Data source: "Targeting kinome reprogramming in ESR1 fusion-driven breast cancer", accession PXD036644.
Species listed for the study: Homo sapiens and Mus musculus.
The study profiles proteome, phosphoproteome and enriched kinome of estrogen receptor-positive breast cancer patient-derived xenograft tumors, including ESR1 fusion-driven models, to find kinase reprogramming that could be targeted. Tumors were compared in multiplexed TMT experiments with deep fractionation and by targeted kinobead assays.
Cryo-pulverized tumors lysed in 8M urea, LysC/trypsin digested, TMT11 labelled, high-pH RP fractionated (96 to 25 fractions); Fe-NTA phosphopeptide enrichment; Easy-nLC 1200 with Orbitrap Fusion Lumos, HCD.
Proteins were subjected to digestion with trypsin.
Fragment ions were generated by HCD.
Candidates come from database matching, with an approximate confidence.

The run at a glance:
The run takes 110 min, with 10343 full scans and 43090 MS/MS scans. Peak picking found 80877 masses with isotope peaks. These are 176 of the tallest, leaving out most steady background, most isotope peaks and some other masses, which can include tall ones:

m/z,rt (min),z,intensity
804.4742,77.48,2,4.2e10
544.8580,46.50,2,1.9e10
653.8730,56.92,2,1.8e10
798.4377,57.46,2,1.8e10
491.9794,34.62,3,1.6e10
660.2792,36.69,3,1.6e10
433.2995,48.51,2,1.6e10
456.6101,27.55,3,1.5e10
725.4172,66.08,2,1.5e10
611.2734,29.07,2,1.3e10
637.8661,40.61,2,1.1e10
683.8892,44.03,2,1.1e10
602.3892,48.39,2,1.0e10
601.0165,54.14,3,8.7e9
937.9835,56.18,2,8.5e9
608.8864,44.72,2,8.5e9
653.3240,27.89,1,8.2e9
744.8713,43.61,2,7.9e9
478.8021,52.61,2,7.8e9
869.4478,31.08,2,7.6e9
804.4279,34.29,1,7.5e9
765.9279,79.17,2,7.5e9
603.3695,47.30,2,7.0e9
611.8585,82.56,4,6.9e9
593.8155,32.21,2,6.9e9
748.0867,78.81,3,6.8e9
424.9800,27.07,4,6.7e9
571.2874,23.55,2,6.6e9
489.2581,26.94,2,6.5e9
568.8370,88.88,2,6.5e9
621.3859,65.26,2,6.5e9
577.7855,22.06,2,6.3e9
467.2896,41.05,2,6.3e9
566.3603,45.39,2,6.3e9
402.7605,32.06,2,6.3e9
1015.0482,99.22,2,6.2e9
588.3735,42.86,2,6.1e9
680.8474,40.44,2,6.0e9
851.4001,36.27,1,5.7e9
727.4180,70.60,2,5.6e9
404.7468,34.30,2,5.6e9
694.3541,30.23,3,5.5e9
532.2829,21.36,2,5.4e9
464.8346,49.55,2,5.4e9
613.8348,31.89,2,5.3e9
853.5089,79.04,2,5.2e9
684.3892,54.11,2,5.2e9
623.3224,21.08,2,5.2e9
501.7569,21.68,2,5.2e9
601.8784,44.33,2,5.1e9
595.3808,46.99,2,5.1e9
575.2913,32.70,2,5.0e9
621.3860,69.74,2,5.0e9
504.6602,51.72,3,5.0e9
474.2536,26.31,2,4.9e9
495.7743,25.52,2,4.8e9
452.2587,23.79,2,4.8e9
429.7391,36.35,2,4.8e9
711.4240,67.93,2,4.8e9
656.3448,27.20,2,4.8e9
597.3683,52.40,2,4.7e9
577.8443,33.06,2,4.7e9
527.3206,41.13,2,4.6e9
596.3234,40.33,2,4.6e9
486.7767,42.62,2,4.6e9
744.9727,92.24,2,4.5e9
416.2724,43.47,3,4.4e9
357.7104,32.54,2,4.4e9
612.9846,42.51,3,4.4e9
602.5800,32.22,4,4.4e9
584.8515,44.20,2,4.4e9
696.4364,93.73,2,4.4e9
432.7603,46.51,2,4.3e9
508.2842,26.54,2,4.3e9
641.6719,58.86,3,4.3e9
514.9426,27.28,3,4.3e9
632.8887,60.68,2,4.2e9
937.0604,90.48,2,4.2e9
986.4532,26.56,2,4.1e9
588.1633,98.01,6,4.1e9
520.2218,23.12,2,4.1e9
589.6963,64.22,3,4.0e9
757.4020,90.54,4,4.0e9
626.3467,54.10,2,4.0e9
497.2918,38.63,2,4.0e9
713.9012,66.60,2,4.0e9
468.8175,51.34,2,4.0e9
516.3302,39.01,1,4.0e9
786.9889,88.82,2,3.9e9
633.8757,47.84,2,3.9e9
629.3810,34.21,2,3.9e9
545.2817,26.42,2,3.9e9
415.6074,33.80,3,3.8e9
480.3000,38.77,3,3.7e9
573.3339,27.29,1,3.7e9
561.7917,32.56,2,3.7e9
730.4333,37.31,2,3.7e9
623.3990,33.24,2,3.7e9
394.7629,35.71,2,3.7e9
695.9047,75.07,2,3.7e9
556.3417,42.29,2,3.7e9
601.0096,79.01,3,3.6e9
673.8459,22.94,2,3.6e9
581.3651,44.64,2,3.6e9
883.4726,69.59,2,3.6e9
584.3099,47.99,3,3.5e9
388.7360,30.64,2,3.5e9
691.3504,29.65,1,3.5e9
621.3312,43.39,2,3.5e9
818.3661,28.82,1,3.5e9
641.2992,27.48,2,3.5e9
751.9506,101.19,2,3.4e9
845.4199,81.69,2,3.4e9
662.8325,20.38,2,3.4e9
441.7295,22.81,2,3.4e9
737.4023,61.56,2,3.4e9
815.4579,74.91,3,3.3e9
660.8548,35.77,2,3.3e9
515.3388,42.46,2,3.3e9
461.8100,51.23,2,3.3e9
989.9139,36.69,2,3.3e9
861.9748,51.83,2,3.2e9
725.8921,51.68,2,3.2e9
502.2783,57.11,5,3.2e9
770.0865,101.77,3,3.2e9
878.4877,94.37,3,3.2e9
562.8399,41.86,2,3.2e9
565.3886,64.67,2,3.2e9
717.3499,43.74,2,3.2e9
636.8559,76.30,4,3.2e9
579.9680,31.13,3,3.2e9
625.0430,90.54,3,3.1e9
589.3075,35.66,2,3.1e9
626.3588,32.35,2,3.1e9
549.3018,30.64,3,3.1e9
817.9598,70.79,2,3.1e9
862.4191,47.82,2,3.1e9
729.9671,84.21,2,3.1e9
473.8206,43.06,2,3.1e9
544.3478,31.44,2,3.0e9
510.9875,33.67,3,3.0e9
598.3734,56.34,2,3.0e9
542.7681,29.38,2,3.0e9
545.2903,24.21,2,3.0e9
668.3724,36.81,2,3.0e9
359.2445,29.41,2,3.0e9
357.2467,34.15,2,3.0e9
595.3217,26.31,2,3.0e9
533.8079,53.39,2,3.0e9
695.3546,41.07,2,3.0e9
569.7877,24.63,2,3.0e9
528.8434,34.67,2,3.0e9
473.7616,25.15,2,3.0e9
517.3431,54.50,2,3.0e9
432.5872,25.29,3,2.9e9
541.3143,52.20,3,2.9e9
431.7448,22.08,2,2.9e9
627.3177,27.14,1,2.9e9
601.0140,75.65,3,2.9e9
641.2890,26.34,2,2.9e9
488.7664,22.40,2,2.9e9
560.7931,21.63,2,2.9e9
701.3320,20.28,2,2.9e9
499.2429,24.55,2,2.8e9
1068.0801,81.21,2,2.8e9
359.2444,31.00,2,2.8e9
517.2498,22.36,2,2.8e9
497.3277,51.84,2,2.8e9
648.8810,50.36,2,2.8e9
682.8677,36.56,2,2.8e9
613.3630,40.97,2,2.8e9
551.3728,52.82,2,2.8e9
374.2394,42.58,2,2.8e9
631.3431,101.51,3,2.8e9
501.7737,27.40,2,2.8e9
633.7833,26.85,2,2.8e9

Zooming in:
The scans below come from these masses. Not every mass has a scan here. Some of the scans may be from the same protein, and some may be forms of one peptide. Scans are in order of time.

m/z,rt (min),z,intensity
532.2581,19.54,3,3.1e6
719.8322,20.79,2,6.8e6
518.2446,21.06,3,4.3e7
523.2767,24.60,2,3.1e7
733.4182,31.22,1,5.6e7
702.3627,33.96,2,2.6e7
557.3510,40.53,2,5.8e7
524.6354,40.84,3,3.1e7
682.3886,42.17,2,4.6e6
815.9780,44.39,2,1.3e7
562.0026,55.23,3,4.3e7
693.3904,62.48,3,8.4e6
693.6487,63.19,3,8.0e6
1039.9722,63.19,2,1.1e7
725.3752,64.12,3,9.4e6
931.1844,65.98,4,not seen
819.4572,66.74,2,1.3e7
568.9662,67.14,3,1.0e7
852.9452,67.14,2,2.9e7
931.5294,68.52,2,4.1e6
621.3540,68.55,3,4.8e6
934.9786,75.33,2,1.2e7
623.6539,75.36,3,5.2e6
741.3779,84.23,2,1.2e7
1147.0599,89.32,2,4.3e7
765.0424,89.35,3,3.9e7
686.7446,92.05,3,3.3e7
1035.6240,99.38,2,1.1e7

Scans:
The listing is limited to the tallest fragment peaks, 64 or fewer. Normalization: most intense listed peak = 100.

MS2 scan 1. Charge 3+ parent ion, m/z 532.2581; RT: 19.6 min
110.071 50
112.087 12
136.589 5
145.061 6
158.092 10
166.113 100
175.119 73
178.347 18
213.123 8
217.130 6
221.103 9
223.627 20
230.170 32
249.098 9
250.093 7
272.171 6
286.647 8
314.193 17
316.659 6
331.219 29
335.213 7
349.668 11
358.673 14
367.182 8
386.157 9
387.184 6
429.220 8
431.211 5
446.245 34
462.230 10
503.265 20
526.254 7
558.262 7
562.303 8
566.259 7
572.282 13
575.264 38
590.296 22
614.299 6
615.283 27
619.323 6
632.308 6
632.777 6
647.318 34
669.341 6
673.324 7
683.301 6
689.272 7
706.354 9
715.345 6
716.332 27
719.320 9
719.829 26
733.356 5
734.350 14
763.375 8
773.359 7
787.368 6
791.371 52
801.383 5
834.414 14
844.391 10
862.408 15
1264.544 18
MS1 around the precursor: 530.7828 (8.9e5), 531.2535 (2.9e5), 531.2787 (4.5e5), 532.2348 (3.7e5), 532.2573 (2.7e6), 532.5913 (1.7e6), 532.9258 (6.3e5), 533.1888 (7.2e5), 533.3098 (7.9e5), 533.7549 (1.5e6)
Peak annotations:
y1: 175.119
y2++: 166.113
y3++: 223.627
y5: 632.308
y5++: 316.659
y6: 733.356
y6++: 367.182
y8++: 431.211
y12++: 575.264
y13++: 632.777
b1: 331.219
b2: 446.245
b3: 503.265
b4: 590.296
b5: 647.318
b6: 734.350
b7: 791.371
b8: 862.408
b12: 1264.544
y1-NH3: 158.092
y2-NH3: 314.193
y4-NH3: 558.262
y5-H2O: 614.299
y5-NH3: 615.283
y6-H2O: 715.345
y7-NH3: 787.368
y12-H2O++: 566.259
b2-NH3: 429.220
b4-H2O: 572.282
b7-H2O: 773.359
b8-H2O: 844.391
a4: 562.303
a5: 619.323
a6: 706.354
a7: 763.375
a8: 834.414
precursor-H2O+++: 526.254
int GS: 145.061
imm. R-NH3: 112.087
cleaved tag: 230.170
Top hit: (tmt)-TN(deam)GSGSGATGEDRR
Posterior probability: 99%
Source protein: F-box only protein 38 (FBXO38, Q6PIJ6, Homo sapiens)

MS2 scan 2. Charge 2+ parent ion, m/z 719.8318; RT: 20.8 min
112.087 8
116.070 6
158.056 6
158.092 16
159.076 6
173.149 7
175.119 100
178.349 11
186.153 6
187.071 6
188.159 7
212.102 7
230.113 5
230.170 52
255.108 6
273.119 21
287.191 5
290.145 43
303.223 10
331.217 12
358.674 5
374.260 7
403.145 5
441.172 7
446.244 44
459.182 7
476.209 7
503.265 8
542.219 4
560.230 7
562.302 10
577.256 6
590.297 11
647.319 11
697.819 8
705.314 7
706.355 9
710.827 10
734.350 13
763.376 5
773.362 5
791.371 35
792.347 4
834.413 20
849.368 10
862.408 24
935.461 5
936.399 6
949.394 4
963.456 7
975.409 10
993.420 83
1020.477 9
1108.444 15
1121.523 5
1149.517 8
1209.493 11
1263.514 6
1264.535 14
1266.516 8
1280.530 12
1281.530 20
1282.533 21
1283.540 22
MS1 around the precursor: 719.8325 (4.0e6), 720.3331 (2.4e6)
Compared with scan 1, this peptide measures about 156.10 Da lighter. Recurring here: scan 1's b3, b4, b5, b6, b7, b8, b12 and y1. Shifted by that mass: scan 1's y5 to 476.209 (y4 here), y6 to 577.256 (y5 here).
Peak annotations:
y1: 175.119
y2: 290.145
y4: 476.209
y5: 577.256
y7: 705.314
y8: 792.347
y9: 849.368
y10: 936.399
y11: 993.420
y12: 1108.444
b1: 331.217
b2: 446.244
b3: 503.265
b4: 590.297
b5: 647.319
b6: 734.350
b7: 791.371
b8: 862.408
b9: 963.456
b10: 1020.477
b11: 1149.517
b12: 1264.535
y1-NH3: 158.092
y2-NH3: 273.119
y4-NH3: 459.182
y5-NH3: 560.230
y11-H2O: 975.409
b7-H2O: 773.362
a1: 303.223
a4: 562.302
a6: 706.355
a7: 763.376
a8: 834.413
a9: 935.461
a11: 1121.523
precursor-H2O++: 710.827
int TG: 159.076
int GE: 187.071
int GAT-H2O: 212.102
int GAT: 230.113
int TGED: 403.145
imm. R-NH3: 112.087
cleaved tag: 230.170
Top hit: (tmt)-TN(deam)GSGSGATGEDR
Posterior probability: 99%
Source protein: F-box only protein 38 (FBXO38, Q6PIJ6, Homo sapiens)

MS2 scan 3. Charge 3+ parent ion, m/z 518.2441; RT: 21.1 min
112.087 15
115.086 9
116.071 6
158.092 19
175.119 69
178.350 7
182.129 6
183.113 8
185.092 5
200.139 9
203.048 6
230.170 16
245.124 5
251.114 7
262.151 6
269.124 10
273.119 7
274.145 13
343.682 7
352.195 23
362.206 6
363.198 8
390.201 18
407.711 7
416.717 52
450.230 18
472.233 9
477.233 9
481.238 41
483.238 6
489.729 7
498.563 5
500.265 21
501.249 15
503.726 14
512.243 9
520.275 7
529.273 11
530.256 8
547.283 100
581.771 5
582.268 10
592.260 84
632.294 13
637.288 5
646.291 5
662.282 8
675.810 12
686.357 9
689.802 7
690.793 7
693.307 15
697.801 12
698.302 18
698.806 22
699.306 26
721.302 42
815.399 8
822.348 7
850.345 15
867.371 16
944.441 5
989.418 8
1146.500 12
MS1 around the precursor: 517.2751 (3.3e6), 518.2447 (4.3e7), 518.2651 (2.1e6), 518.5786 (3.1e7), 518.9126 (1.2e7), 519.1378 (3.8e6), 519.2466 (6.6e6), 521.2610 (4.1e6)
Peak annotations:
y1: 175.119
y2: 262.151
y3: 363.198
y4: 450.230
y5: 547.283
y5++: 274.145
y6++: 352.195
y7++: 416.717
y8++: 481.238
y10++: 582.268
b1: 390.201
b2: 477.233
b3: 592.260
b4: 721.302
b5: 850.345
b6++: 503.726
b9++: 646.291
b10++: 689.802
y1-NH3: 158.092
y2-NH3: 245.124
y5-H2O: 529.273
y5-NH3: 530.256
y6-NH3: 686.357
y6-NH3++: 343.682
y7-NH3: 815.399
y7-H2O++: 407.711
y8-NH3: 944.441
y8-H2O++: 472.233
y10-NH3: 1146.500
b6-NH3: 989.418
b9-H2O++: 637.288
a1: 362.206
a4: 693.307
a5: 822.348
precursor-H2O+++: 512.243
int PS: 185.092
imm. R-NH3: 112.087
cleaved tag: 230.170
Top hit: (tmt)-C(cam)SDEERPSTSR
Posterior probability: 99%
Source protein: F-box only protein 38 (FBXO38, Q6PIJ6, Homo sapiens)

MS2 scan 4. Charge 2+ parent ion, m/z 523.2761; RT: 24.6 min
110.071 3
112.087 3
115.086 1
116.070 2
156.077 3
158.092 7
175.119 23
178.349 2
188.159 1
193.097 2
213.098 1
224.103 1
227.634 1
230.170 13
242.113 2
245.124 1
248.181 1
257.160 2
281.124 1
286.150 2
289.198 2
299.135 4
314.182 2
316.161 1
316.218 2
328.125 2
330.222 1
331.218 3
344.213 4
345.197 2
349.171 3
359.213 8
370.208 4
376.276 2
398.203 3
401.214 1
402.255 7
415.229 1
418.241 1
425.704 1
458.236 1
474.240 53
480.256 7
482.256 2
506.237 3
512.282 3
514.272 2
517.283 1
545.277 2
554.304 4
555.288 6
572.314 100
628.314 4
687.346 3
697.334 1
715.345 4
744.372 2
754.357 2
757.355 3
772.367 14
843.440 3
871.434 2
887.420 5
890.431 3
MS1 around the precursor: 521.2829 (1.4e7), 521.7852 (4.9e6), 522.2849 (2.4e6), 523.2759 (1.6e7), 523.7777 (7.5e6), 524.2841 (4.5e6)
Peak annotations:
y1: 175.119
y4: 418.241
y6: 572.314
y7: 687.346
b1: 359.213
b2: 474.240
b4: 628.314
b5: 715.345
b6: 772.367
b7: 871.434
y1-NH3: 158.092
y2-NH3: 257.160
y3-NH3: 314.182
y4-NH3: 401.214
y5-NH3: 458.236
y6-H2O: 554.304
y6-NH3: 555.288
b5-H2O: 697.334
b6-H2O: 754.357
a1: 331.218
a6: 744.372
a7: 843.440
precursor-H2O++: 514.272
int PGS-H2O: 224.103
int PGS: 242.113
int PGSG: 299.135
int PGSGV: 398.203
imm. R-NH3: 112.087
cleaved tag: 230.170
Top hit: (tmt)-EDPGSGVR
Posterior probability: 99%
Source protein: Uncharacterized protein KIAA1671 (KIAA1671, Q9BY89, Homo sapiens)

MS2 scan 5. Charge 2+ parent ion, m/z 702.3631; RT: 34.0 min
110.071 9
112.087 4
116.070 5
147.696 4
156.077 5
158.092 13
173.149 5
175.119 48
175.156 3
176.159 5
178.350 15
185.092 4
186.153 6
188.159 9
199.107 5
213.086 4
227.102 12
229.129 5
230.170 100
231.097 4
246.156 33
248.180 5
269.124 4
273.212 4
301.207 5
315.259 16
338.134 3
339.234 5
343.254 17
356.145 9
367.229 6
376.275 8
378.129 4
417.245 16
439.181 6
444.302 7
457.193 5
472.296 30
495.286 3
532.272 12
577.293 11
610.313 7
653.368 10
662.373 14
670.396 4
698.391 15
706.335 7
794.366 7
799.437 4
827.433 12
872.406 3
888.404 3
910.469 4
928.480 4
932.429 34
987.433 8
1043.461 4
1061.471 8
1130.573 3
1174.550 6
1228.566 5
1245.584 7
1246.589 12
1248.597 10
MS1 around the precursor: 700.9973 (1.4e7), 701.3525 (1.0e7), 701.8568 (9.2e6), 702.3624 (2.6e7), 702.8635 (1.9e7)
Peak annotations:
y1: 175.119
y2: 246.156
y5: 577.293
y6: 706.335
y8: 932.429
y9: 1061.471
b1: 343.254
b2: 472.296
b4: 698.391
b5: 827.433
b6: 928.480
y1-NH3: 158.092
y2-NH3: 229.129
y9-H2O: 1043.461
b6-H2O: 910.469
a1: 315.259
a2: 444.302
a4: 670.396
a5: 799.437
int EP-CO: 199.107
int ET-H2O: 213.086
int EP: 227.102
int ET: 231.097
int EPE-H2O: 338.134
int EPE: 356.145
int PEET: 457.193
imm. R-NH3: 112.087
cleaved tag: 230.170
Top hit: (tmt)-IEPEETTEAR
Posterior probability: 99%
Source protein: Lysine-specific demethylase 5B (KDM5B, Q9UGL1, Homo sapiens)

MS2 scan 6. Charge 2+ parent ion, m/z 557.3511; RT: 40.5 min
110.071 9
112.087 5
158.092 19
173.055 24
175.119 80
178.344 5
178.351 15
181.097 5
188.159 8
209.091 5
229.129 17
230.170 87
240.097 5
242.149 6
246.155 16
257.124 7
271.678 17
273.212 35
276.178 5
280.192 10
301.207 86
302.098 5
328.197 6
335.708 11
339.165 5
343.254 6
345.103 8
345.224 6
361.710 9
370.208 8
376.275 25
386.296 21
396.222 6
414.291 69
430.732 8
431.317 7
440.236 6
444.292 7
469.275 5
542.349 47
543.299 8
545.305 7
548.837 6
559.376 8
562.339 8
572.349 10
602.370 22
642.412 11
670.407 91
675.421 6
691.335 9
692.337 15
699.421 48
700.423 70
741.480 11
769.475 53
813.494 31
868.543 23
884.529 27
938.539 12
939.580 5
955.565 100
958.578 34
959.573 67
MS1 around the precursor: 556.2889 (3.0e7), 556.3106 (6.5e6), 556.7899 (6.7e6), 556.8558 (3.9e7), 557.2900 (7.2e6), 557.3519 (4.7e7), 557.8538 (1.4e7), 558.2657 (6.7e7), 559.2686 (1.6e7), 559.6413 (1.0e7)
Peak annotations:
y1: 175.119
y2: 246.155
y3: 345.224
y4: 444.292
y5: 572.349
y7: 813.494
b1: 301.207
b2: 414.291
b3: 542.349
b4: 670.407
b5: 769.475
b6: 868.543
b7: 939.580
y1-NH3: 158.092
y2-NH3: 229.129
y3-NH3: 328.197
a1: 273.212
a2: 386.296
a4: 642.412
a5: 741.480
precursor-NH3++: 548.837
int LQ: 242.149
int QQ: 257.124
int LQQ: 370.208
int LQQV: 469.275
imm. R-NH3: 112.087
cleaved tag: 230.170
Top hit: (tmt)-ALQQVVAR
Posterior probability: 99%
Source protein: Glutamine--fructose-6-phosphate aminotransferase [isomerizing] 1 (GFPT1, Q06210, Homo sapiens)

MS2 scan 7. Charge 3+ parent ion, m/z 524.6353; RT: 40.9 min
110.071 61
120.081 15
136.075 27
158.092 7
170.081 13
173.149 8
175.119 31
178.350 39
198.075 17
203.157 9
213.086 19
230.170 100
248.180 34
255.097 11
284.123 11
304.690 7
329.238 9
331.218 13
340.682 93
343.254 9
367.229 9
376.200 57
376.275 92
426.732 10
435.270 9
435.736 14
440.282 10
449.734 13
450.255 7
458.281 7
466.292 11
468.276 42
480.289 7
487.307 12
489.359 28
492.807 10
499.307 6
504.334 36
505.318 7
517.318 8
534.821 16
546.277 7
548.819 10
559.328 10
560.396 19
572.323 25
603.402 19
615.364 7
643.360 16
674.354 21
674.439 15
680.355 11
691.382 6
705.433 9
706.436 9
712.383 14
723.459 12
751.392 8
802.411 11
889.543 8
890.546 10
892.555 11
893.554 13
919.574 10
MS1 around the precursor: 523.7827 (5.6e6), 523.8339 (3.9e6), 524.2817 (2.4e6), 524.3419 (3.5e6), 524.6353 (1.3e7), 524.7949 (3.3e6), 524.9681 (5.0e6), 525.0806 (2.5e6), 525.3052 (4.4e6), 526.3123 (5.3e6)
Peak annotations:
y1: 376.275
y2: 504.334
y3: 603.402
y4: 674.439
b1: 331.218
b2: 468.276
b4: 680.355
b4++: 340.682
b5: 751.392
b5++: 376.200
b6++: 449.734
y2-NH3: 487.307
a2: 440.282
int PD: 213.086
int PDA: 284.123
imm. H: 110.071
imm. F: 120.081
cleaved tag: 230.170
Top hit: (tmt)-THPDAFAVQK(tmt)
Posterior probability: 99%
Source protein: Uncharacterized protein KIAA1671 (KIAA1671, Q9BY89, Homo sapiens)

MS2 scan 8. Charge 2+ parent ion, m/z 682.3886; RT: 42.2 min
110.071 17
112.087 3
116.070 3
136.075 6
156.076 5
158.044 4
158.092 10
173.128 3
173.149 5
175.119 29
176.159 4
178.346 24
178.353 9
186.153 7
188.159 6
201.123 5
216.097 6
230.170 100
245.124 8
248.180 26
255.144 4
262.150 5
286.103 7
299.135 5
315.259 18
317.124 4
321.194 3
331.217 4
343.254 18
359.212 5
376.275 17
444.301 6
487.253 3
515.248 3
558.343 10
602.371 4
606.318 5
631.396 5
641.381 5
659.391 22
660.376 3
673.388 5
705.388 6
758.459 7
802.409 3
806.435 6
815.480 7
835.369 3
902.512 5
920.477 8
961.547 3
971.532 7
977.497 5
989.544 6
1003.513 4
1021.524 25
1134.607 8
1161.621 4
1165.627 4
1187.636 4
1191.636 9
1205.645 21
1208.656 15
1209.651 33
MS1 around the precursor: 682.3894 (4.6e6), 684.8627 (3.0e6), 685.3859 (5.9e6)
Peak annotations:
y1: 175.119
y2: 262.150
y6: 606.318
y7: 705.388
y8: 806.435
y9: 920.477
y10: 1021.524
b1: 343.254
b2: 444.301
b3: 558.343
b4: 659.391
b5: 758.459
b6: 815.480
b7: 902.512
b8: 989.544
y1-NH3: 158.092
y2-NH3: 245.124
y10-H2O: 1003.513
b4-H2O: 641.381
b8-H2O: 971.532
a1: 315.259
a4: 631.396
a8: 961.547
precursor-H2O++: 673.388
imm. R-NH3: 112.087
cleaved tag: 230.170
Top hit: (tmt)-ITNTVGSSISR
Posterior probability: 99%
Source protein: Glutamine--fructose-6-phosphate aminotransferase [isomerizing] 1 (GFPT1, Q06210, Homo sapiens) (or a close relative)

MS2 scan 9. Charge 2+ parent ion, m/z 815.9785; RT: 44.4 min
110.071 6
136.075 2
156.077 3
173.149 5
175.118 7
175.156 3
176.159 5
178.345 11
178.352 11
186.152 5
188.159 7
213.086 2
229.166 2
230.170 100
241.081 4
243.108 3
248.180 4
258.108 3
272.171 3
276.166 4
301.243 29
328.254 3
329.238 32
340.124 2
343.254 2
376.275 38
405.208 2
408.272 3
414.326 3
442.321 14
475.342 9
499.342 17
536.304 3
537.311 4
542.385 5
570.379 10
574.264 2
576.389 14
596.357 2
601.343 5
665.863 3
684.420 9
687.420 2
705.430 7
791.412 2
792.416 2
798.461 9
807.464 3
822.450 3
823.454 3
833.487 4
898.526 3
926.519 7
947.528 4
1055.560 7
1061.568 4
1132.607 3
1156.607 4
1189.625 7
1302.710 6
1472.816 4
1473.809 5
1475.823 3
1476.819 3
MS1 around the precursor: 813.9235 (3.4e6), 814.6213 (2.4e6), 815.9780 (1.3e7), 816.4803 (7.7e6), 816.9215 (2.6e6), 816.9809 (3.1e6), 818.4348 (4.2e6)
Peak annotations:
y1: 376.275
y2: 475.342
y3: 576.389
y4: 705.430
y5: 833.487
y6: 947.528
y7: 1061.568
y8: 1132.607
y9: 1189.625
y10: 1302.710
b1: 329.238
b2: 442.321
b3: 499.342
b4: 570.379
b5: 684.420
b6: 798.461
b7: 926.519
b8: 1055.560
b9: 1156.607
y4-H2O: 687.420
a1: 301.243
a2: 414.326
a4: 542.385
a7: 898.526
precursor-NH3++: 807.464
int NQ: 243.108
int QE: 258.108
cleaved tag: 230.170
Top hit: (tmt)-VLGANNQETVK(tmt)
Posterior probability: 99%
Source protein: CWF19-like protein 1 (CWF19L1, Q69YN2, Homo sapiens)

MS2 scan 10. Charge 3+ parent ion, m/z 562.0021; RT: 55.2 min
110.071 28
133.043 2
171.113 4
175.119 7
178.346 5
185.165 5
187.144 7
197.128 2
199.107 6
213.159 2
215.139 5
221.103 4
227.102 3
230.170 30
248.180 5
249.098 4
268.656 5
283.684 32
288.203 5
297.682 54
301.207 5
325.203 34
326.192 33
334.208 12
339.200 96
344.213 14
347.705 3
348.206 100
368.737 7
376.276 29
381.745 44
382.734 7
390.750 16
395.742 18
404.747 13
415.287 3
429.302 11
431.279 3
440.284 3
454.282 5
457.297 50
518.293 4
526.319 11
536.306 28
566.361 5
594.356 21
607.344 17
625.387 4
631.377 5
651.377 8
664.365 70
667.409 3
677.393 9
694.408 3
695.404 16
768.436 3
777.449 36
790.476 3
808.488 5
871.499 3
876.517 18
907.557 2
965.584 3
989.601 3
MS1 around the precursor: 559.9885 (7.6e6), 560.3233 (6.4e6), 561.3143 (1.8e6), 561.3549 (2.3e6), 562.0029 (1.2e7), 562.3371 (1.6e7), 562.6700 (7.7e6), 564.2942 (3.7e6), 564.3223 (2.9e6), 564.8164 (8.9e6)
Peak annotations:
y1: 376.276
y2: 536.306
y2++: 268.656
y3: 607.344
y4: 664.365
y5: 777.449
y6: 876.517
y7: 989.601
b1: 344.213
b2: 457.297
b3: 594.356
b3++: 297.682
b4: 695.404
b4++: 348.206
b5: 808.488
b5++: 404.747
b6: 907.557
b6++: 454.282
y2-H2O: 518.293
b4-H2O: 677.393
b4-H2O++: 339.200
b5-H2O: 790.476
b5-H2O++: 395.742
a2: 429.302
a3: 566.361
a4: 667.409
int LG: 171.113
int IV-CO: 185.165
int TI-CO: 187.144
int TI-H2O: 197.128
int IV: 213.159
int TI: 215.139
imm. H: 110.071
imm. C(cam): 133.043
cleaved tag: 230.170
Top hit: (tmt)-NLHTIVLGAC(cam)K(tmt)
Posterior probability: 99%
Source protein: F-box only protein 38 (FBXO38, Q6PIJ6, Homo sapiens)

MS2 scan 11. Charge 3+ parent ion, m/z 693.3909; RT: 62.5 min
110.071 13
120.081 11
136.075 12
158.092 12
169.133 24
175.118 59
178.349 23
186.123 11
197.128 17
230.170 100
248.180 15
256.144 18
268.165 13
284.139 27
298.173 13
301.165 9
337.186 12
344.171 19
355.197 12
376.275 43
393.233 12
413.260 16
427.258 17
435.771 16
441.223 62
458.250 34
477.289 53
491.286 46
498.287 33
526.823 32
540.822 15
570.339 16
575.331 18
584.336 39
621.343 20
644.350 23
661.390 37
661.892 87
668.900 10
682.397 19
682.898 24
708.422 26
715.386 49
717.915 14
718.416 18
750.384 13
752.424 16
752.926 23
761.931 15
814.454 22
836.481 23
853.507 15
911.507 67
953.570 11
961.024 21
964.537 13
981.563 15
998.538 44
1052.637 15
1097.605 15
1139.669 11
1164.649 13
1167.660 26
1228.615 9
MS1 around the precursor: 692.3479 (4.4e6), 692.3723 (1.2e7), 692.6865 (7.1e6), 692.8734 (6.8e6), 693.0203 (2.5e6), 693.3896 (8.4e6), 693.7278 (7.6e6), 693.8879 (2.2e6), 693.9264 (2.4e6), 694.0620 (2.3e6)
Peak annotations:
y1: 175.118
y3: 458.250
y5: 644.350
y6: 715.386
y7: 814.454
y8: 911.507
y9: 998.538
y10: 1097.605
b5: 853.507
b5++: 427.258
b6: 981.563
b6++: 491.286
b7++: 540.822
b8: 1167.660
b8++: 584.336
b10++: 682.397
b11++: 717.915
y1-NH3: 158.092
y2-NH3: 344.171
y3-NH3: 441.223
b2-NH3: 498.287
b3-NH3++: 298.173
b4-NH3: 708.422
b5-NH3: 836.481
b6-NH3: 964.537
b8-H2O++: 575.331
b12-H2O++: 752.424
a6: 953.570
a8: 1139.669
int PV-CO: 169.133
int PV: 197.128
int PW-CO: 256.144
int PVA: 268.165
int PW: 284.139
int SPVA: 355.197
cleaved tag: 230.170
b10++ 13C: 682.898
b11++ 13C: 718.416
b12-H2O++ 13C: 752.926
Top hit: (tmt)-ERPLQQVSPVASVPWR
Posterior probability: 99%
Source protein: Uncharacterized protein KIAA1671 (KIAA1671, Q9BY89, Homo sapiens)

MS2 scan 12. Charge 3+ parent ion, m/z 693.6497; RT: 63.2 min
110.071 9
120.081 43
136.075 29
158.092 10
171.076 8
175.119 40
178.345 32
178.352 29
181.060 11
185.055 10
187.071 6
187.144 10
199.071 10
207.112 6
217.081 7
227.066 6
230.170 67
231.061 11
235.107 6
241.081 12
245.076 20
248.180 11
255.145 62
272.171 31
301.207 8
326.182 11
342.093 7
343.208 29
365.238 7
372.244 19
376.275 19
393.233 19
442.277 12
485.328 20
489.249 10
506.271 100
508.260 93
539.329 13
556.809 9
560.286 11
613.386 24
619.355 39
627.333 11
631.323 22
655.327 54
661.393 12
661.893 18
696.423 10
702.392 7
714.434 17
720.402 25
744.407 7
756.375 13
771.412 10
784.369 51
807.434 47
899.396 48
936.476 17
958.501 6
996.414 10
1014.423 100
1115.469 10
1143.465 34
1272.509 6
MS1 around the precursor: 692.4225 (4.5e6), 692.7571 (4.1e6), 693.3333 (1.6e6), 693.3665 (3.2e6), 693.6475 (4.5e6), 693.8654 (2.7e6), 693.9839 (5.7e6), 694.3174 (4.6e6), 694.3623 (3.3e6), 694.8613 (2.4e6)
Peak annotations:
y1: 175.119
y2: 272.171
y3: 343.208
y4: 506.271
y5: 619.355
y6: 720.402
y7: 807.434
y8: 936.476
b1: 393.233
b2: 508.260
b3: 655.327
b4: 784.369
b5: 899.396
b6: 1014.423
b7: 1143.465
b8: 1272.509
y1-NH3: 158.092
y2-NH3: 255.145
y3-NH3: 326.182
y4-NH3: 489.249
y6-H2O: 702.392
b6-H2O: 996.414
a1: 365.238
a3: 627.333
a4: 756.375
a7: 1115.469
int ES-H2O: 199.071
int YA-CO: 207.112
int ES: 217.081
int ED-H2O: 227.066
int DD: 231.061
int YA: 235.107
int ED: 245.076
imm. F: 120.081
imm. Y: 136.075
cleaved tag: 230.170
Top hit: (tmt)-YDFEDDEESTIYAPR
Posterior probability: 99%
Source protein: F-box only protein 38 (FBXO38, Q6PIJ6, Homo sapiens)

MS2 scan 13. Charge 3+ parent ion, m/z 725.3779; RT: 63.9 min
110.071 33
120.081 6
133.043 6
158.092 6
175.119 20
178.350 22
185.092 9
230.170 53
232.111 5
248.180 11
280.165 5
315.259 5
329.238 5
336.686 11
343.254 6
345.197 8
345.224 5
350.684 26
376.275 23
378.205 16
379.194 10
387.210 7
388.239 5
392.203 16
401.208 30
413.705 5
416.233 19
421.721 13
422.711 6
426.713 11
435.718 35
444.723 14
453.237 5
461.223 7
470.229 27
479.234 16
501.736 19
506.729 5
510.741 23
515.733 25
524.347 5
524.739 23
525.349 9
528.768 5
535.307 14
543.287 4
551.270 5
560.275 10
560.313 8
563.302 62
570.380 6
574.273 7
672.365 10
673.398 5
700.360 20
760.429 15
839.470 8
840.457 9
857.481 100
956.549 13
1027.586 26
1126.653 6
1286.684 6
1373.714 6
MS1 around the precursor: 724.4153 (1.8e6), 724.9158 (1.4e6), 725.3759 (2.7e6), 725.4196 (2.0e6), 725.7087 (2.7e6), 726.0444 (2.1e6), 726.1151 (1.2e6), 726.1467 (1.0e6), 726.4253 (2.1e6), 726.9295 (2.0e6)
Peak annotations:
y1: 175.119
y3: 345.224
y5: 560.313
y6: 673.398
y7: 760.429
y8: 857.481
y9: 956.549
y10: 1027.586
y11: 1126.653
y12: 1286.684
y13: 1373.714
b1: 345.197
b2: 416.233
b3: 563.302
b4: 700.360
b4++: 350.684
b5++: 401.208
b6++: 444.723
b7++: 524.739
b8++: 574.273
y1-NH3: 158.092
y5-NH3: 543.287
y8-H2O: 839.470
y8-NH3: 840.457
b5-H2O++: 392.203
b6-H2O++: 435.718
b7-H2O++: 515.733
a2: 388.239
a3: 535.307
a4: 672.365
int PS: 185.092
imm. H: 110.071
imm. F: 120.081
imm. C(cam): 133.043
cleaved tag: 230.170
Top hit: (tmt)-DAFHTSC(cam)VAVPSISQGLR
Posterior probability: 99%
Source protein: Lysine-specific demethylase 5B (KDM5B, Q9UGL1, Homo sapiens)

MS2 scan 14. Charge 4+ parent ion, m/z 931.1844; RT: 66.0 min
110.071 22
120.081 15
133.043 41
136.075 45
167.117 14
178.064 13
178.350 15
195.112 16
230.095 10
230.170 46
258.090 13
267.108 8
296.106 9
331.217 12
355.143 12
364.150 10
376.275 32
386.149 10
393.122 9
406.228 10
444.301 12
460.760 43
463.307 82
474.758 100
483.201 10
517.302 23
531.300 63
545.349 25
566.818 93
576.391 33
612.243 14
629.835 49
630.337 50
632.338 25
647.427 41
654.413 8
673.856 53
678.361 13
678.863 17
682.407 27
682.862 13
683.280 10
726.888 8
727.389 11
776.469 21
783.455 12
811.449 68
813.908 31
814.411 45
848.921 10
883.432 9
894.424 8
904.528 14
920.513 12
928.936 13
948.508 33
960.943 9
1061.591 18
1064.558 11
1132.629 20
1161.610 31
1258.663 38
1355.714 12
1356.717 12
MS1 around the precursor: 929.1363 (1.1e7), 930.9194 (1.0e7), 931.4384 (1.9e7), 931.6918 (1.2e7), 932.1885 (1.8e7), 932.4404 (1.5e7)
Peak annotations:
y1: 376.275
y2: 463.307
y3: 576.391
y4: 647.427
y5: 776.469
y6: 904.528
y7: 1064.558
y8: 1161.610
y9: 1258.663
y9++: 629.835
y10: 1355.714
y10++: 678.361
y11++: 726.888
b1: 331.217
b2: 444.301
b3: 545.349
b4: 682.407
b5: 811.449
b5++: 406.228
b6: 948.508
b6++: 474.758
b7: 1061.591
b7++: 531.300
b8: 1132.629
b8++: 566.818
b9++: 632.338
b10++: 682.862
b12++: 813.908
b10-H2O++: 673.856
a4: 654.413
a5: 783.455
a6: 920.513
int PP-CO: 167.117
int PP: 195.112
int C(cam)P-CO: 230.095
int C(cam)P: 258.090
int HE: 267.108
int C(cam)PP: 355.143
int TFD: 364.150
int PC(cam)Q: 386.149
int PPC(cam)Q: 483.201
int PPC(cam)QE: 612.243
int PPC(cam)QEA: 683.280
imm. H: 110.071
imm. F: 120.081
imm. C(cam): 133.043
imm. Y: 136.075
cleaved tag: 230.170
y9++ 13C: 630.337
y10++ 13C: 678.863
y11++ 13C: 727.389
b12++ 13C: 814.411
y10 13C: 1356.717
Top hit: (tmt)-TLTHEHLAMTFDC(cam)C(cam)YC(cam)PPPPC(cam)QEAISK(tmt)
Posterior probability: 99%
Source protein: N-acetyltaurine hydrolase (PTER, Q96BW5, Homo sapiens)

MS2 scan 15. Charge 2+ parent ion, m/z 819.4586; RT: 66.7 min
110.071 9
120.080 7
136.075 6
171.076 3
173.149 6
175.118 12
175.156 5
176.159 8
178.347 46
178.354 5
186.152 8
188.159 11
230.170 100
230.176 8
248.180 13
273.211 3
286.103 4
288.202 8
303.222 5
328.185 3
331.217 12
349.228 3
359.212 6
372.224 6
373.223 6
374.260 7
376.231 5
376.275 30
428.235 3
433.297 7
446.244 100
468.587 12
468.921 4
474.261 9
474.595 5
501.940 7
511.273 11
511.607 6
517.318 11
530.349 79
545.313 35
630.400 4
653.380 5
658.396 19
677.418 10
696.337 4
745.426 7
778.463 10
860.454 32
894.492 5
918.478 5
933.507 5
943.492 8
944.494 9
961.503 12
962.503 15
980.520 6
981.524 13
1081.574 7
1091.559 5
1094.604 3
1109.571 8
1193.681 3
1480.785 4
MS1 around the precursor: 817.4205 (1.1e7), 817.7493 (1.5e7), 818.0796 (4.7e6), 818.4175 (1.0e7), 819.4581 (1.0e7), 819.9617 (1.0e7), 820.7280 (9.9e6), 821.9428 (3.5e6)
Peak annotations:
y1: 376.275
y2: 433.297
y3: 530.349
y4: 677.418
y5: 778.463
y7: 980.520
b1: 331.217
b2: 446.244
b3: 545.313
b4: 658.396
b5: 745.426
b6: 860.454
b7: 961.503
b2-H2O: 428.235
b7-H2O: 943.492
a1: 303.222
a3: 517.318
a4: 630.400
a7: 933.507
int DVI: 328.185
imm. F: 120.080
cleaved tag: 230.170
b7-H2O 13C: 944.494
Top hit: (tmt)-TDVISDTFPGK(tmt)
Posterior probability: 99%
Source protein: Uncharacterized protein KIAA1671 (KIAA1671, Q9BY89, Homo sapiens)

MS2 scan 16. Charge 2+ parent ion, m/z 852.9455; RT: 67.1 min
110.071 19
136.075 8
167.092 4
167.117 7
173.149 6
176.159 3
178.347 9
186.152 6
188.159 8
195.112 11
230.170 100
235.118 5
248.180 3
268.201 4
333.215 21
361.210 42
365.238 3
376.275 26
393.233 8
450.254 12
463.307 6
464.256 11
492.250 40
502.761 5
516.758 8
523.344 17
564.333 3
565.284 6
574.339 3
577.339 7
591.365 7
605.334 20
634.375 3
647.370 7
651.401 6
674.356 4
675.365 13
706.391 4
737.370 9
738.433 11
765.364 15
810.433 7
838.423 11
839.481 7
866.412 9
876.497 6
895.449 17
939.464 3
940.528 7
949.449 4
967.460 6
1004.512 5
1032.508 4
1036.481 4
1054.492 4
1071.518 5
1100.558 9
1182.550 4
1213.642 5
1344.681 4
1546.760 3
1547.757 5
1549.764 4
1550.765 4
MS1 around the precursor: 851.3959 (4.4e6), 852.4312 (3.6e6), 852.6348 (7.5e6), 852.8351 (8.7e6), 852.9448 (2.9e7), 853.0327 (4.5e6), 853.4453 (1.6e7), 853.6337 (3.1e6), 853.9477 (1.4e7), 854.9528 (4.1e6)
Peak annotations:
y1: 376.275
y2: 523.344
y3: 651.401
y4: 738.433
y5: 839.481
y6: 940.528
y7: 1100.558
y8: 1213.642
y9: 1344.681
b1: 361.210
b2: 492.250
b3: 605.334
b4: 765.364
b5: 866.412
b6: 967.460
b7: 1054.492
b8: 1182.550
y3-NH3: 634.375
b6-H2O: 949.449
b7-H2O: 1036.481
a1: 333.215
a2: 464.256
a3: 577.339
a4: 737.370
a6: 939.464
cleaved tag: 230.170
Top hit: (tmt)-MMLC(cam)TTSQFK(tmt)
Posterior probability: 99%
Source protein: CWF19-like protein 1 (CWF19L1, Q69YN2, Homo sapiens)

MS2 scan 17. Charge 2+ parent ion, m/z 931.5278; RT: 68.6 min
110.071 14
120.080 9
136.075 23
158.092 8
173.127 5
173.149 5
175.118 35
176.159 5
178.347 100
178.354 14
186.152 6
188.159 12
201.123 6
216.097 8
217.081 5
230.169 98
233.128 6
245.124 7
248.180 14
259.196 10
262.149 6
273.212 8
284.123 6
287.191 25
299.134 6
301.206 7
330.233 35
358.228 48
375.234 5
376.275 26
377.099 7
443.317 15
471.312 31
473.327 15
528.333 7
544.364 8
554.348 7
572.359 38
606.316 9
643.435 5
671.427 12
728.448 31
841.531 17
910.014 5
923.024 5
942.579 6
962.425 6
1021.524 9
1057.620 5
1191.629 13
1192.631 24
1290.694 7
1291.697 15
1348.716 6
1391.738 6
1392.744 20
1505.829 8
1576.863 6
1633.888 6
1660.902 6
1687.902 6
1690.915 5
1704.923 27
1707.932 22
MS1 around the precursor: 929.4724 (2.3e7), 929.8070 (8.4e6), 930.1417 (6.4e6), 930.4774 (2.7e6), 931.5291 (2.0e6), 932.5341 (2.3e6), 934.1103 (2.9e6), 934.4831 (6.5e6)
Compared with scan 8, the neutral mass is about 498.28 Da heavier. The peaks in common include that scan's y1, y2, y6 and y10. Moved by the same mass: scan 8's b1 to 841.531 (b7 here), b2 to 942.579 (b8 here).
Peak annotations:
y1: 175.118
y2: 262.149
y3: 375.234
y6: 606.316
y10: 1021.524
y12: 1191.629
y13: 1290.694
y14: 1391.738
b1: 287.191
b2: 358.228
b3: 471.312
b4: 572.359
b5: 671.427
b6: 728.448
b7: 841.531
b8: 942.579
y1-NH3: 158.092
y2-NH3: 245.124
b4-H2O: 554.348
a1: 259.196
a2: 330.233
a3: 443.317
a4: 544.364
a5: 643.435
cleaved tag: 230.169
Top hit: (tmt)-GALTVGITNTVGSSISR
Posterior probability: 99%
Source protein: Glutamine--fructose-6-phosphate aminotransferase [isomerizing] 1 (GFPT1, Q06210, Homo sapiens) (or a close relative)

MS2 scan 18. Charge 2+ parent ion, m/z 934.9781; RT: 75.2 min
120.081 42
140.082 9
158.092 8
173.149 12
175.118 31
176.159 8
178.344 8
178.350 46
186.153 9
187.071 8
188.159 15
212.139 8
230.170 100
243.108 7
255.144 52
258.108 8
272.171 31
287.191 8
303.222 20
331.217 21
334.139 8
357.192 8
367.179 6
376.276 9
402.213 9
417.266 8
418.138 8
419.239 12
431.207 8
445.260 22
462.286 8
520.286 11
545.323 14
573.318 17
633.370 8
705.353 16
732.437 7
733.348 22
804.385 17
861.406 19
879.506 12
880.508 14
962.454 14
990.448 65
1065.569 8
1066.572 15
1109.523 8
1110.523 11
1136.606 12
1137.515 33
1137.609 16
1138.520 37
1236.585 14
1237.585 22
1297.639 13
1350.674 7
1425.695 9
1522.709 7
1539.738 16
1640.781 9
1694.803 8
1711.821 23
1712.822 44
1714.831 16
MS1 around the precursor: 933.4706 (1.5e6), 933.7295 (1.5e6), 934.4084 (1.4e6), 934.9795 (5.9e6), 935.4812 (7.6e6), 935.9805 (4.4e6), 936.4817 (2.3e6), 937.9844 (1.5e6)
Peak annotations:
y1: 175.118
y2: 272.171
y3: 419.239
y4: 520.286
y5: 633.370
y6: 732.437
y7: 879.506
y9: 1065.569
y10: 1136.606
b1: 331.217
b2: 445.260
b3: 573.318
b4: 733.348
b5: 804.385
b6: 861.406
b7: 990.448
b8: 1137.515
b9: 1236.585
y1-NH3: 158.092
y2-NH3: 255.144
y3-NH3: 402.213
a1: 303.222
a2: 417.266
a3: 545.323
a4: 705.353
a7: 962.454
a8: 1109.523
int GE: 187.071
int NQ: 243.108
int AGE: 258.108
int GEF: 334.139
int C(cam)AGE: 418.138
imm. F: 120.081
cleaved tag: 230.170
a8 13C: 1110.523
y10 13C: 1137.609
b8 13C: 1138.520
b9 13C: 1237.585
Top hit: (tmt)-TNQC(cam)AGEFVITFPR
Posterior probability: 99%
Source protein: Lysine-specific demethylase 5B (KDM5B, Q9UGL1, Homo sapiens) (or a close relative)

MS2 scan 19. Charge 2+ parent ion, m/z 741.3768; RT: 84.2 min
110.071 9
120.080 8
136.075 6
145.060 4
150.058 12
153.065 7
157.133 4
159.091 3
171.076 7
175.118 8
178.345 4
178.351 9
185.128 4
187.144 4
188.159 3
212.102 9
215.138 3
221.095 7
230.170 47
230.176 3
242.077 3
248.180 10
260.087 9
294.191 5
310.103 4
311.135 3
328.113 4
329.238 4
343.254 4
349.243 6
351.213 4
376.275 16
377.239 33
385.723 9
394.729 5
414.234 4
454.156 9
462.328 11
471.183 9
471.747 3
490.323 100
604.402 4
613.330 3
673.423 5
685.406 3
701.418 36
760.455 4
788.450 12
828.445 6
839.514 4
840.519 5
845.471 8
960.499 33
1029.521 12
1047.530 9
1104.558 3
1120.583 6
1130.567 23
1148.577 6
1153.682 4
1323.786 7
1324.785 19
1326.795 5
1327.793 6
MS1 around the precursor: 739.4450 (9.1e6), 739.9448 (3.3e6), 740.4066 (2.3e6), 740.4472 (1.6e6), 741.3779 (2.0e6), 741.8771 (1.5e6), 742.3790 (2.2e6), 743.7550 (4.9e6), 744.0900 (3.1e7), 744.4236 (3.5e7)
Peak annotations:
y1: 150.058
y2: 221.095
b1: 377.239
b2: 490.323
b4: 701.418
b5: 788.450
b6: 845.471
b7: 960.499
b8: 1047.530
b9: 1148.577
b6-NH3: 828.445
b8-H2O: 1029.521
b9-H2O: 1130.567
a1: 349.243
a2: 462.328
a4: 673.423
a5: 760.455
a9: 1120.583
int SG: 145.060
int LA-CO: 157.133
int LA: 185.128
int TL-CO: 187.144
int PN: 212.102
int TL: 215.138
int SGD-H2O: 242.077
int SGD: 260.087
int PNSGD: 471.183
imm. F: 120.080
cleaved tag: 230.170
Top hit: (tmt)-FLPNSGDSTLAM
Posterior probability: 99%
Source protein: DDB1- and CUL4-associated factor 8 (DCAF8, Q5TAQ9, Homo sapiens)

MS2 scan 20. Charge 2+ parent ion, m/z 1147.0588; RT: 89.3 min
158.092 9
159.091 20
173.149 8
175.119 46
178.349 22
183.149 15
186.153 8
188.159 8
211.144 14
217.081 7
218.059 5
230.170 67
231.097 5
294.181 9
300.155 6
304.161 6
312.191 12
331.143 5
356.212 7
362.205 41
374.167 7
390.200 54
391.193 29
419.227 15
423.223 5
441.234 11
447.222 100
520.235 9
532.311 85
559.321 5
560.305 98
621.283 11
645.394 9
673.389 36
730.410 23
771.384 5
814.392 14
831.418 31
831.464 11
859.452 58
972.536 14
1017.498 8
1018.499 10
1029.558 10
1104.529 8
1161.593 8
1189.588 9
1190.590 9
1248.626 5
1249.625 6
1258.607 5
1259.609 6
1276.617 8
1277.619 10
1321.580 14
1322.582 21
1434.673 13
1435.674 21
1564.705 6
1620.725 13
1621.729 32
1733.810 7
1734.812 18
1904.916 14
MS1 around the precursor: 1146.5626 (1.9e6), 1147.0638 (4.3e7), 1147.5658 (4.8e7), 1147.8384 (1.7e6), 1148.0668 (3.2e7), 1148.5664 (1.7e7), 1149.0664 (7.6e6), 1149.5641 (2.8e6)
Peak annotations:
y1: 175.119
y2: 304.161
y3: 391.193
y4: 520.235
y5: 621.283
y7: 831.418
y8: 1017.498
y9: 1104.529
y11: 1321.580
y12: 1434.673
y14: 1620.725
y15: 1733.810
b1: 390.200
b2: 447.222
b3: 560.305
b4: 673.389
b5: 730.410
b6: 859.452
b7: 972.536
b8: 1029.558
b9: 1189.588
b10: 1276.617
y1-NH3: 158.092
y3-NH3: 374.167
y7-NH3: 814.392
b10-H2O: 1258.607
a1: 362.205
a2: 419.227
a3: 532.311
a4: 645.394
a6: 831.464
a9: 1161.593
a10: 1248.626
int PL-CO: 183.149
int PL: 211.144
int ES: 217.081
int GC(cam): 218.059
int TE: 231.097
int PLT-H2O: 294.181
int IGE: 300.155
int PLT: 312.191
int IGC(cam): 331.143
int PLTE: 441.234
imm. W: 159.091
cleaved tag: 230.170
y8 13C: 1018.499
b9 13C: 1190.590
a10 13C: 1249.625
b10-H2O 13C: 1259.609
b10 13C: 1277.619
y11 13C: 1322.582
y12 13C: 1435.674
Top hit: (tmt)-C(cam)GIIGEIGC(cam)SWPLTESER
Posterior probability: 99%
Source protein: N-acetyltaurine hydrolase (PTER, Q96BW5, Homo sapiens)

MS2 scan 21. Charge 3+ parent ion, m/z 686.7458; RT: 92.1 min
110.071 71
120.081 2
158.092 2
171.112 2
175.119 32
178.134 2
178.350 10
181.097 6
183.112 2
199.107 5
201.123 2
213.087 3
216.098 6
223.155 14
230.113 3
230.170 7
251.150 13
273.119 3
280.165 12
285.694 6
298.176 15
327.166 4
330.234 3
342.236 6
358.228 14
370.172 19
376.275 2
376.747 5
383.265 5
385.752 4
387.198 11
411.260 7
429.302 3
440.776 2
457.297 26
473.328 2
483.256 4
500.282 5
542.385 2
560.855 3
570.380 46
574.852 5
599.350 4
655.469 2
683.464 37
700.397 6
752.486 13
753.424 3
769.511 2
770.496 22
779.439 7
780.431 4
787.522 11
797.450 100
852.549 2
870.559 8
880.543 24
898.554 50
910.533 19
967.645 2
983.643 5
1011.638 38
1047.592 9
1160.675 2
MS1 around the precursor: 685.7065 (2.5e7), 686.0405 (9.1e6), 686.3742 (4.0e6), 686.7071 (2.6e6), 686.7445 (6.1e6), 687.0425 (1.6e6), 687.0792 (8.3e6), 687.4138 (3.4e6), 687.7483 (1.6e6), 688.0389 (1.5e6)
Peak annotations:
y1: 175.119
y3: 387.198
y4: 500.282
y5: 599.350
y6: 700.397
y7: 797.450
y8: 910.533
y9: 1047.592
y10: 1160.675
b1: 358.228
b2: 457.297
b3: 570.380
b4: 683.464
b5: 770.496
b6: 898.554
b7: 1011.638
b8++: 574.852
y1-NH3: 158.092
y2-NH3: 273.119
y3-NH3: 370.172
y4-NH3: 483.256
y7-H2O: 779.439
y7-NH3: 780.431
b5-H2O: 752.486
b6-H2O: 880.543
a1: 330.234
a2: 429.302
a3: 542.385
a4: 655.469
a6: 870.559
a7: 983.643
int PT-CO: 171.112
int PT-H2O: 181.097
int LS-H2O: 183.112
int PT: 199.107
int LS: 201.123
int PD: 213.087
int SQ: 216.098
int LH-CO: 223.155
int LH: 251.150
int PTV-H2O: 280.165
int PTV: 298.176
int LPTV: 411.260
imm. H: 110.071
cleaved tag: 230.170
Top hit: (tmt)-QVLLSQLHLPTVLPDR
Posterior probability: 99%
Source protein: Phosphatidylinositol N-acetylglucosaminyltransferase subunit Q (PIGQ, Q9BRB3, Homo sapiens)

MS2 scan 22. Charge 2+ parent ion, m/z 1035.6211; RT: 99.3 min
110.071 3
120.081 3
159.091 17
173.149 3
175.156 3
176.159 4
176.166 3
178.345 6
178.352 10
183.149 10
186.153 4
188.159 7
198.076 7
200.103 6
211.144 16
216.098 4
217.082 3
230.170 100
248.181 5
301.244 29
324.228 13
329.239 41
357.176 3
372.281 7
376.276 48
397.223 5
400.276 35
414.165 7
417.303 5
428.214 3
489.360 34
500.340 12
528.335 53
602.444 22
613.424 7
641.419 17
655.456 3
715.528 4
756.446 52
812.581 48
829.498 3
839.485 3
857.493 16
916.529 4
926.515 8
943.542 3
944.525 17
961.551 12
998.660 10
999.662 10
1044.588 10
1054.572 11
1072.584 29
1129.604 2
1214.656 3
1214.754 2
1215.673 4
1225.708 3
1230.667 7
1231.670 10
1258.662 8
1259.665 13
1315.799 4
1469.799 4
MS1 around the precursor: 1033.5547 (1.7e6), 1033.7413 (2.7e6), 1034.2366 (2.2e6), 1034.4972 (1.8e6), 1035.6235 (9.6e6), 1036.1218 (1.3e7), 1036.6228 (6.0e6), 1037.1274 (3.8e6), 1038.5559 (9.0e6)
Peak annotations:
y1: 376.276
y2: 489.360
y3: 602.444
y4: 715.528
y5: 812.581
y6: 998.660
b1: 329.239
b2: 400.276
b3: 528.335
b4: 641.419
b5: 756.446
b6: 857.493
b7: 944.525
b8: 1072.584
b9: 1258.662
b6-H2O: 839.485
b7-H2O: 926.515
b8-H2O: 1054.572
a1: 301.244
a2: 372.281
a3: 500.340
a4: 613.424
a6: 829.498
a7: 916.529
a8: 1044.588
a9: 1230.667
int PL-CO: 183.149
int AQ: 200.103
int PL: 211.144
int SQ: 216.098
int DT: 217.082
int PLL: 324.228
int QLD: 357.176
int WPL: 397.223
int AQLD: 428.214
imm. W: 159.091
cleaved tag: 230.170
y6 13C: 999.662
a9 13C: 1231.670
Top hit: (tmt)-VAQLDTSQWPLLLK(tmt)
Posterior probability: 99%
Source protein: H/ACA ribonucleoprotein complex subunit DKC1 (Dkc1, Q9ESX5, Mus musculus)

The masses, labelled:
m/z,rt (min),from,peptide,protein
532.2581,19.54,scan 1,(tmt)-TN(deam)GSGSGATGEDRR,FBXO38
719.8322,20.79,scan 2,(tmt)-TN(deam)GSGSGATGEDR,FBXO38
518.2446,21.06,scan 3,(tmt)-C(cam)SDEERPSTSR,FBXO38
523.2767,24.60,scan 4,(tmt)-EDPGSGVR,KIAA1671
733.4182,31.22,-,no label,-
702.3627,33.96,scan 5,(tmt)-IEPEETTEAR,KDM5B
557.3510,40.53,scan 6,(tmt)-ALQQVVAR,GFPT1
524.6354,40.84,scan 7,(tmt)-THPDAFAVQK(tmt),KIAA1671
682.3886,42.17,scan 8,(tmt)-ITNTVGSSISR,GFPT1 (or a close relative)
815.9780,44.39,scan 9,(tmt)-VLGANNQETVK(tmt),CWF19L1
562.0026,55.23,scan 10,(tmt)-NLHTIVLGAC(cam)K(tmt),FBXO38
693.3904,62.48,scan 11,(tmt)-ERPLQQVSPVASVPWR,KIAA1671
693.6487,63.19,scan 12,(tmt)-YDFEDDEESTIYAPR,FBXO38
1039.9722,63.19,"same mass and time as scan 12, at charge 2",(tmt)-YDFEDDEESTIYAPR,FBXO38
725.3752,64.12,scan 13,(tmt)-DAFHTSC(cam)VAVPSISQGLR,KDM5B
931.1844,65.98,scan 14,(tmt)-TLTHEHLAMTFDC(cam)C(cam)YC(cam)PPPPC(cam)QEAISK(tmt),PTER
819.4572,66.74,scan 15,(tmt)-TDVISDTFPGK(tmt),KIAA1671
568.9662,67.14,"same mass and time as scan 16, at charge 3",(tmt)-MMLC(cam)TTSQFK(tmt),CWF19L1
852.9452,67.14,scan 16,(tmt)-MMLC(cam)TTSQFK(tmt),CWF19L1
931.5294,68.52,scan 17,(tmt)-GALTVGITNTVGSSISR,GFPT1 (or a close relative)
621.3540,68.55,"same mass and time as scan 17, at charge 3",(tmt)-GALTVGITNTVGSSISR,GFPT1 (or a close relative)
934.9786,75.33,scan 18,(tmt)-TNQC(cam)AGEFVITFPR,KDM5B (or a close relative)
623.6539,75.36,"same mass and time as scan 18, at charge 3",(tmt)-TNQC(cam)AGEFVITFPR,KDM5B (or a close relative)
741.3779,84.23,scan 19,(tmt)-FLPNSGDSTLAM,DCAF8
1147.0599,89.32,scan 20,(tmt)-C(cam)GIIGEIGC(cam)SWPLTESER,PTER
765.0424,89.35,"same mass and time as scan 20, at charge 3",(tmt)-C(cam)GIIGEIGC(cam)SWPLTESER,PTER
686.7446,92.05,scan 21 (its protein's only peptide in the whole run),(tmt)-QVLLSQLHLPTVLPDR,PIGQ (rests on one peptide)
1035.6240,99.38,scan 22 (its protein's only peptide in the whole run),(tmt)-VAQLDTSQWPLLLK(tmt),Dkc1 (rests on one peptide)

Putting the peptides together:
- Scans 1, 2, 3, 10 and 12: 5 peptides of F-box only protein 38 (FBXO38, Q6PIJ6, Homo sapiens). These scans cover residues 294-304, 791-801, 834-847 and 1122-1136 of its 1188 residues.
- Scans 4, 7, 11 and 15: 4 peptides of Uncharacterized protein KIAA1671 (KIAA1671, Q9BY89, Homo sapiens). These scans cover residues 901-910, 1179-1189, 1354-1361 and 1481-1496 of its 1806 residues.
- Scans 5, 13 and 18: 3 peptides of Lysine-specific demethylase 5B (KDM5B, Q9UGL1, Homo sapiens). These scans cover residues 243-252, 571-584 and 1197-1214 of its 1544 residues. 1 of the peptides could also come from a close relative.
- Scans 6, 8 and 17: 3 peptides of Glutamine--fructose-6-phosphate aminotransferase [isomerizing] 1 (GFPT1, Q06210, Homo sapiens). These scans cover residues 458-474 and 623-630 of its 699 residues. 2 of the peptides could also come from a close relative.
- Scans 9 and 16: 2 peptides of CWF19-like protein 1 (CWF19L1, Q69YN2, Homo sapiens). These scans cover residues 69-79 and 138-147 of its 538 residues.
- Scans 14 and 20: 2 peptides of N-acetyltaurine hydrolase (PTER, Q96BW5, Homo sapiens). These scans cover residues 23-49 and 164-181 of its 349 residues.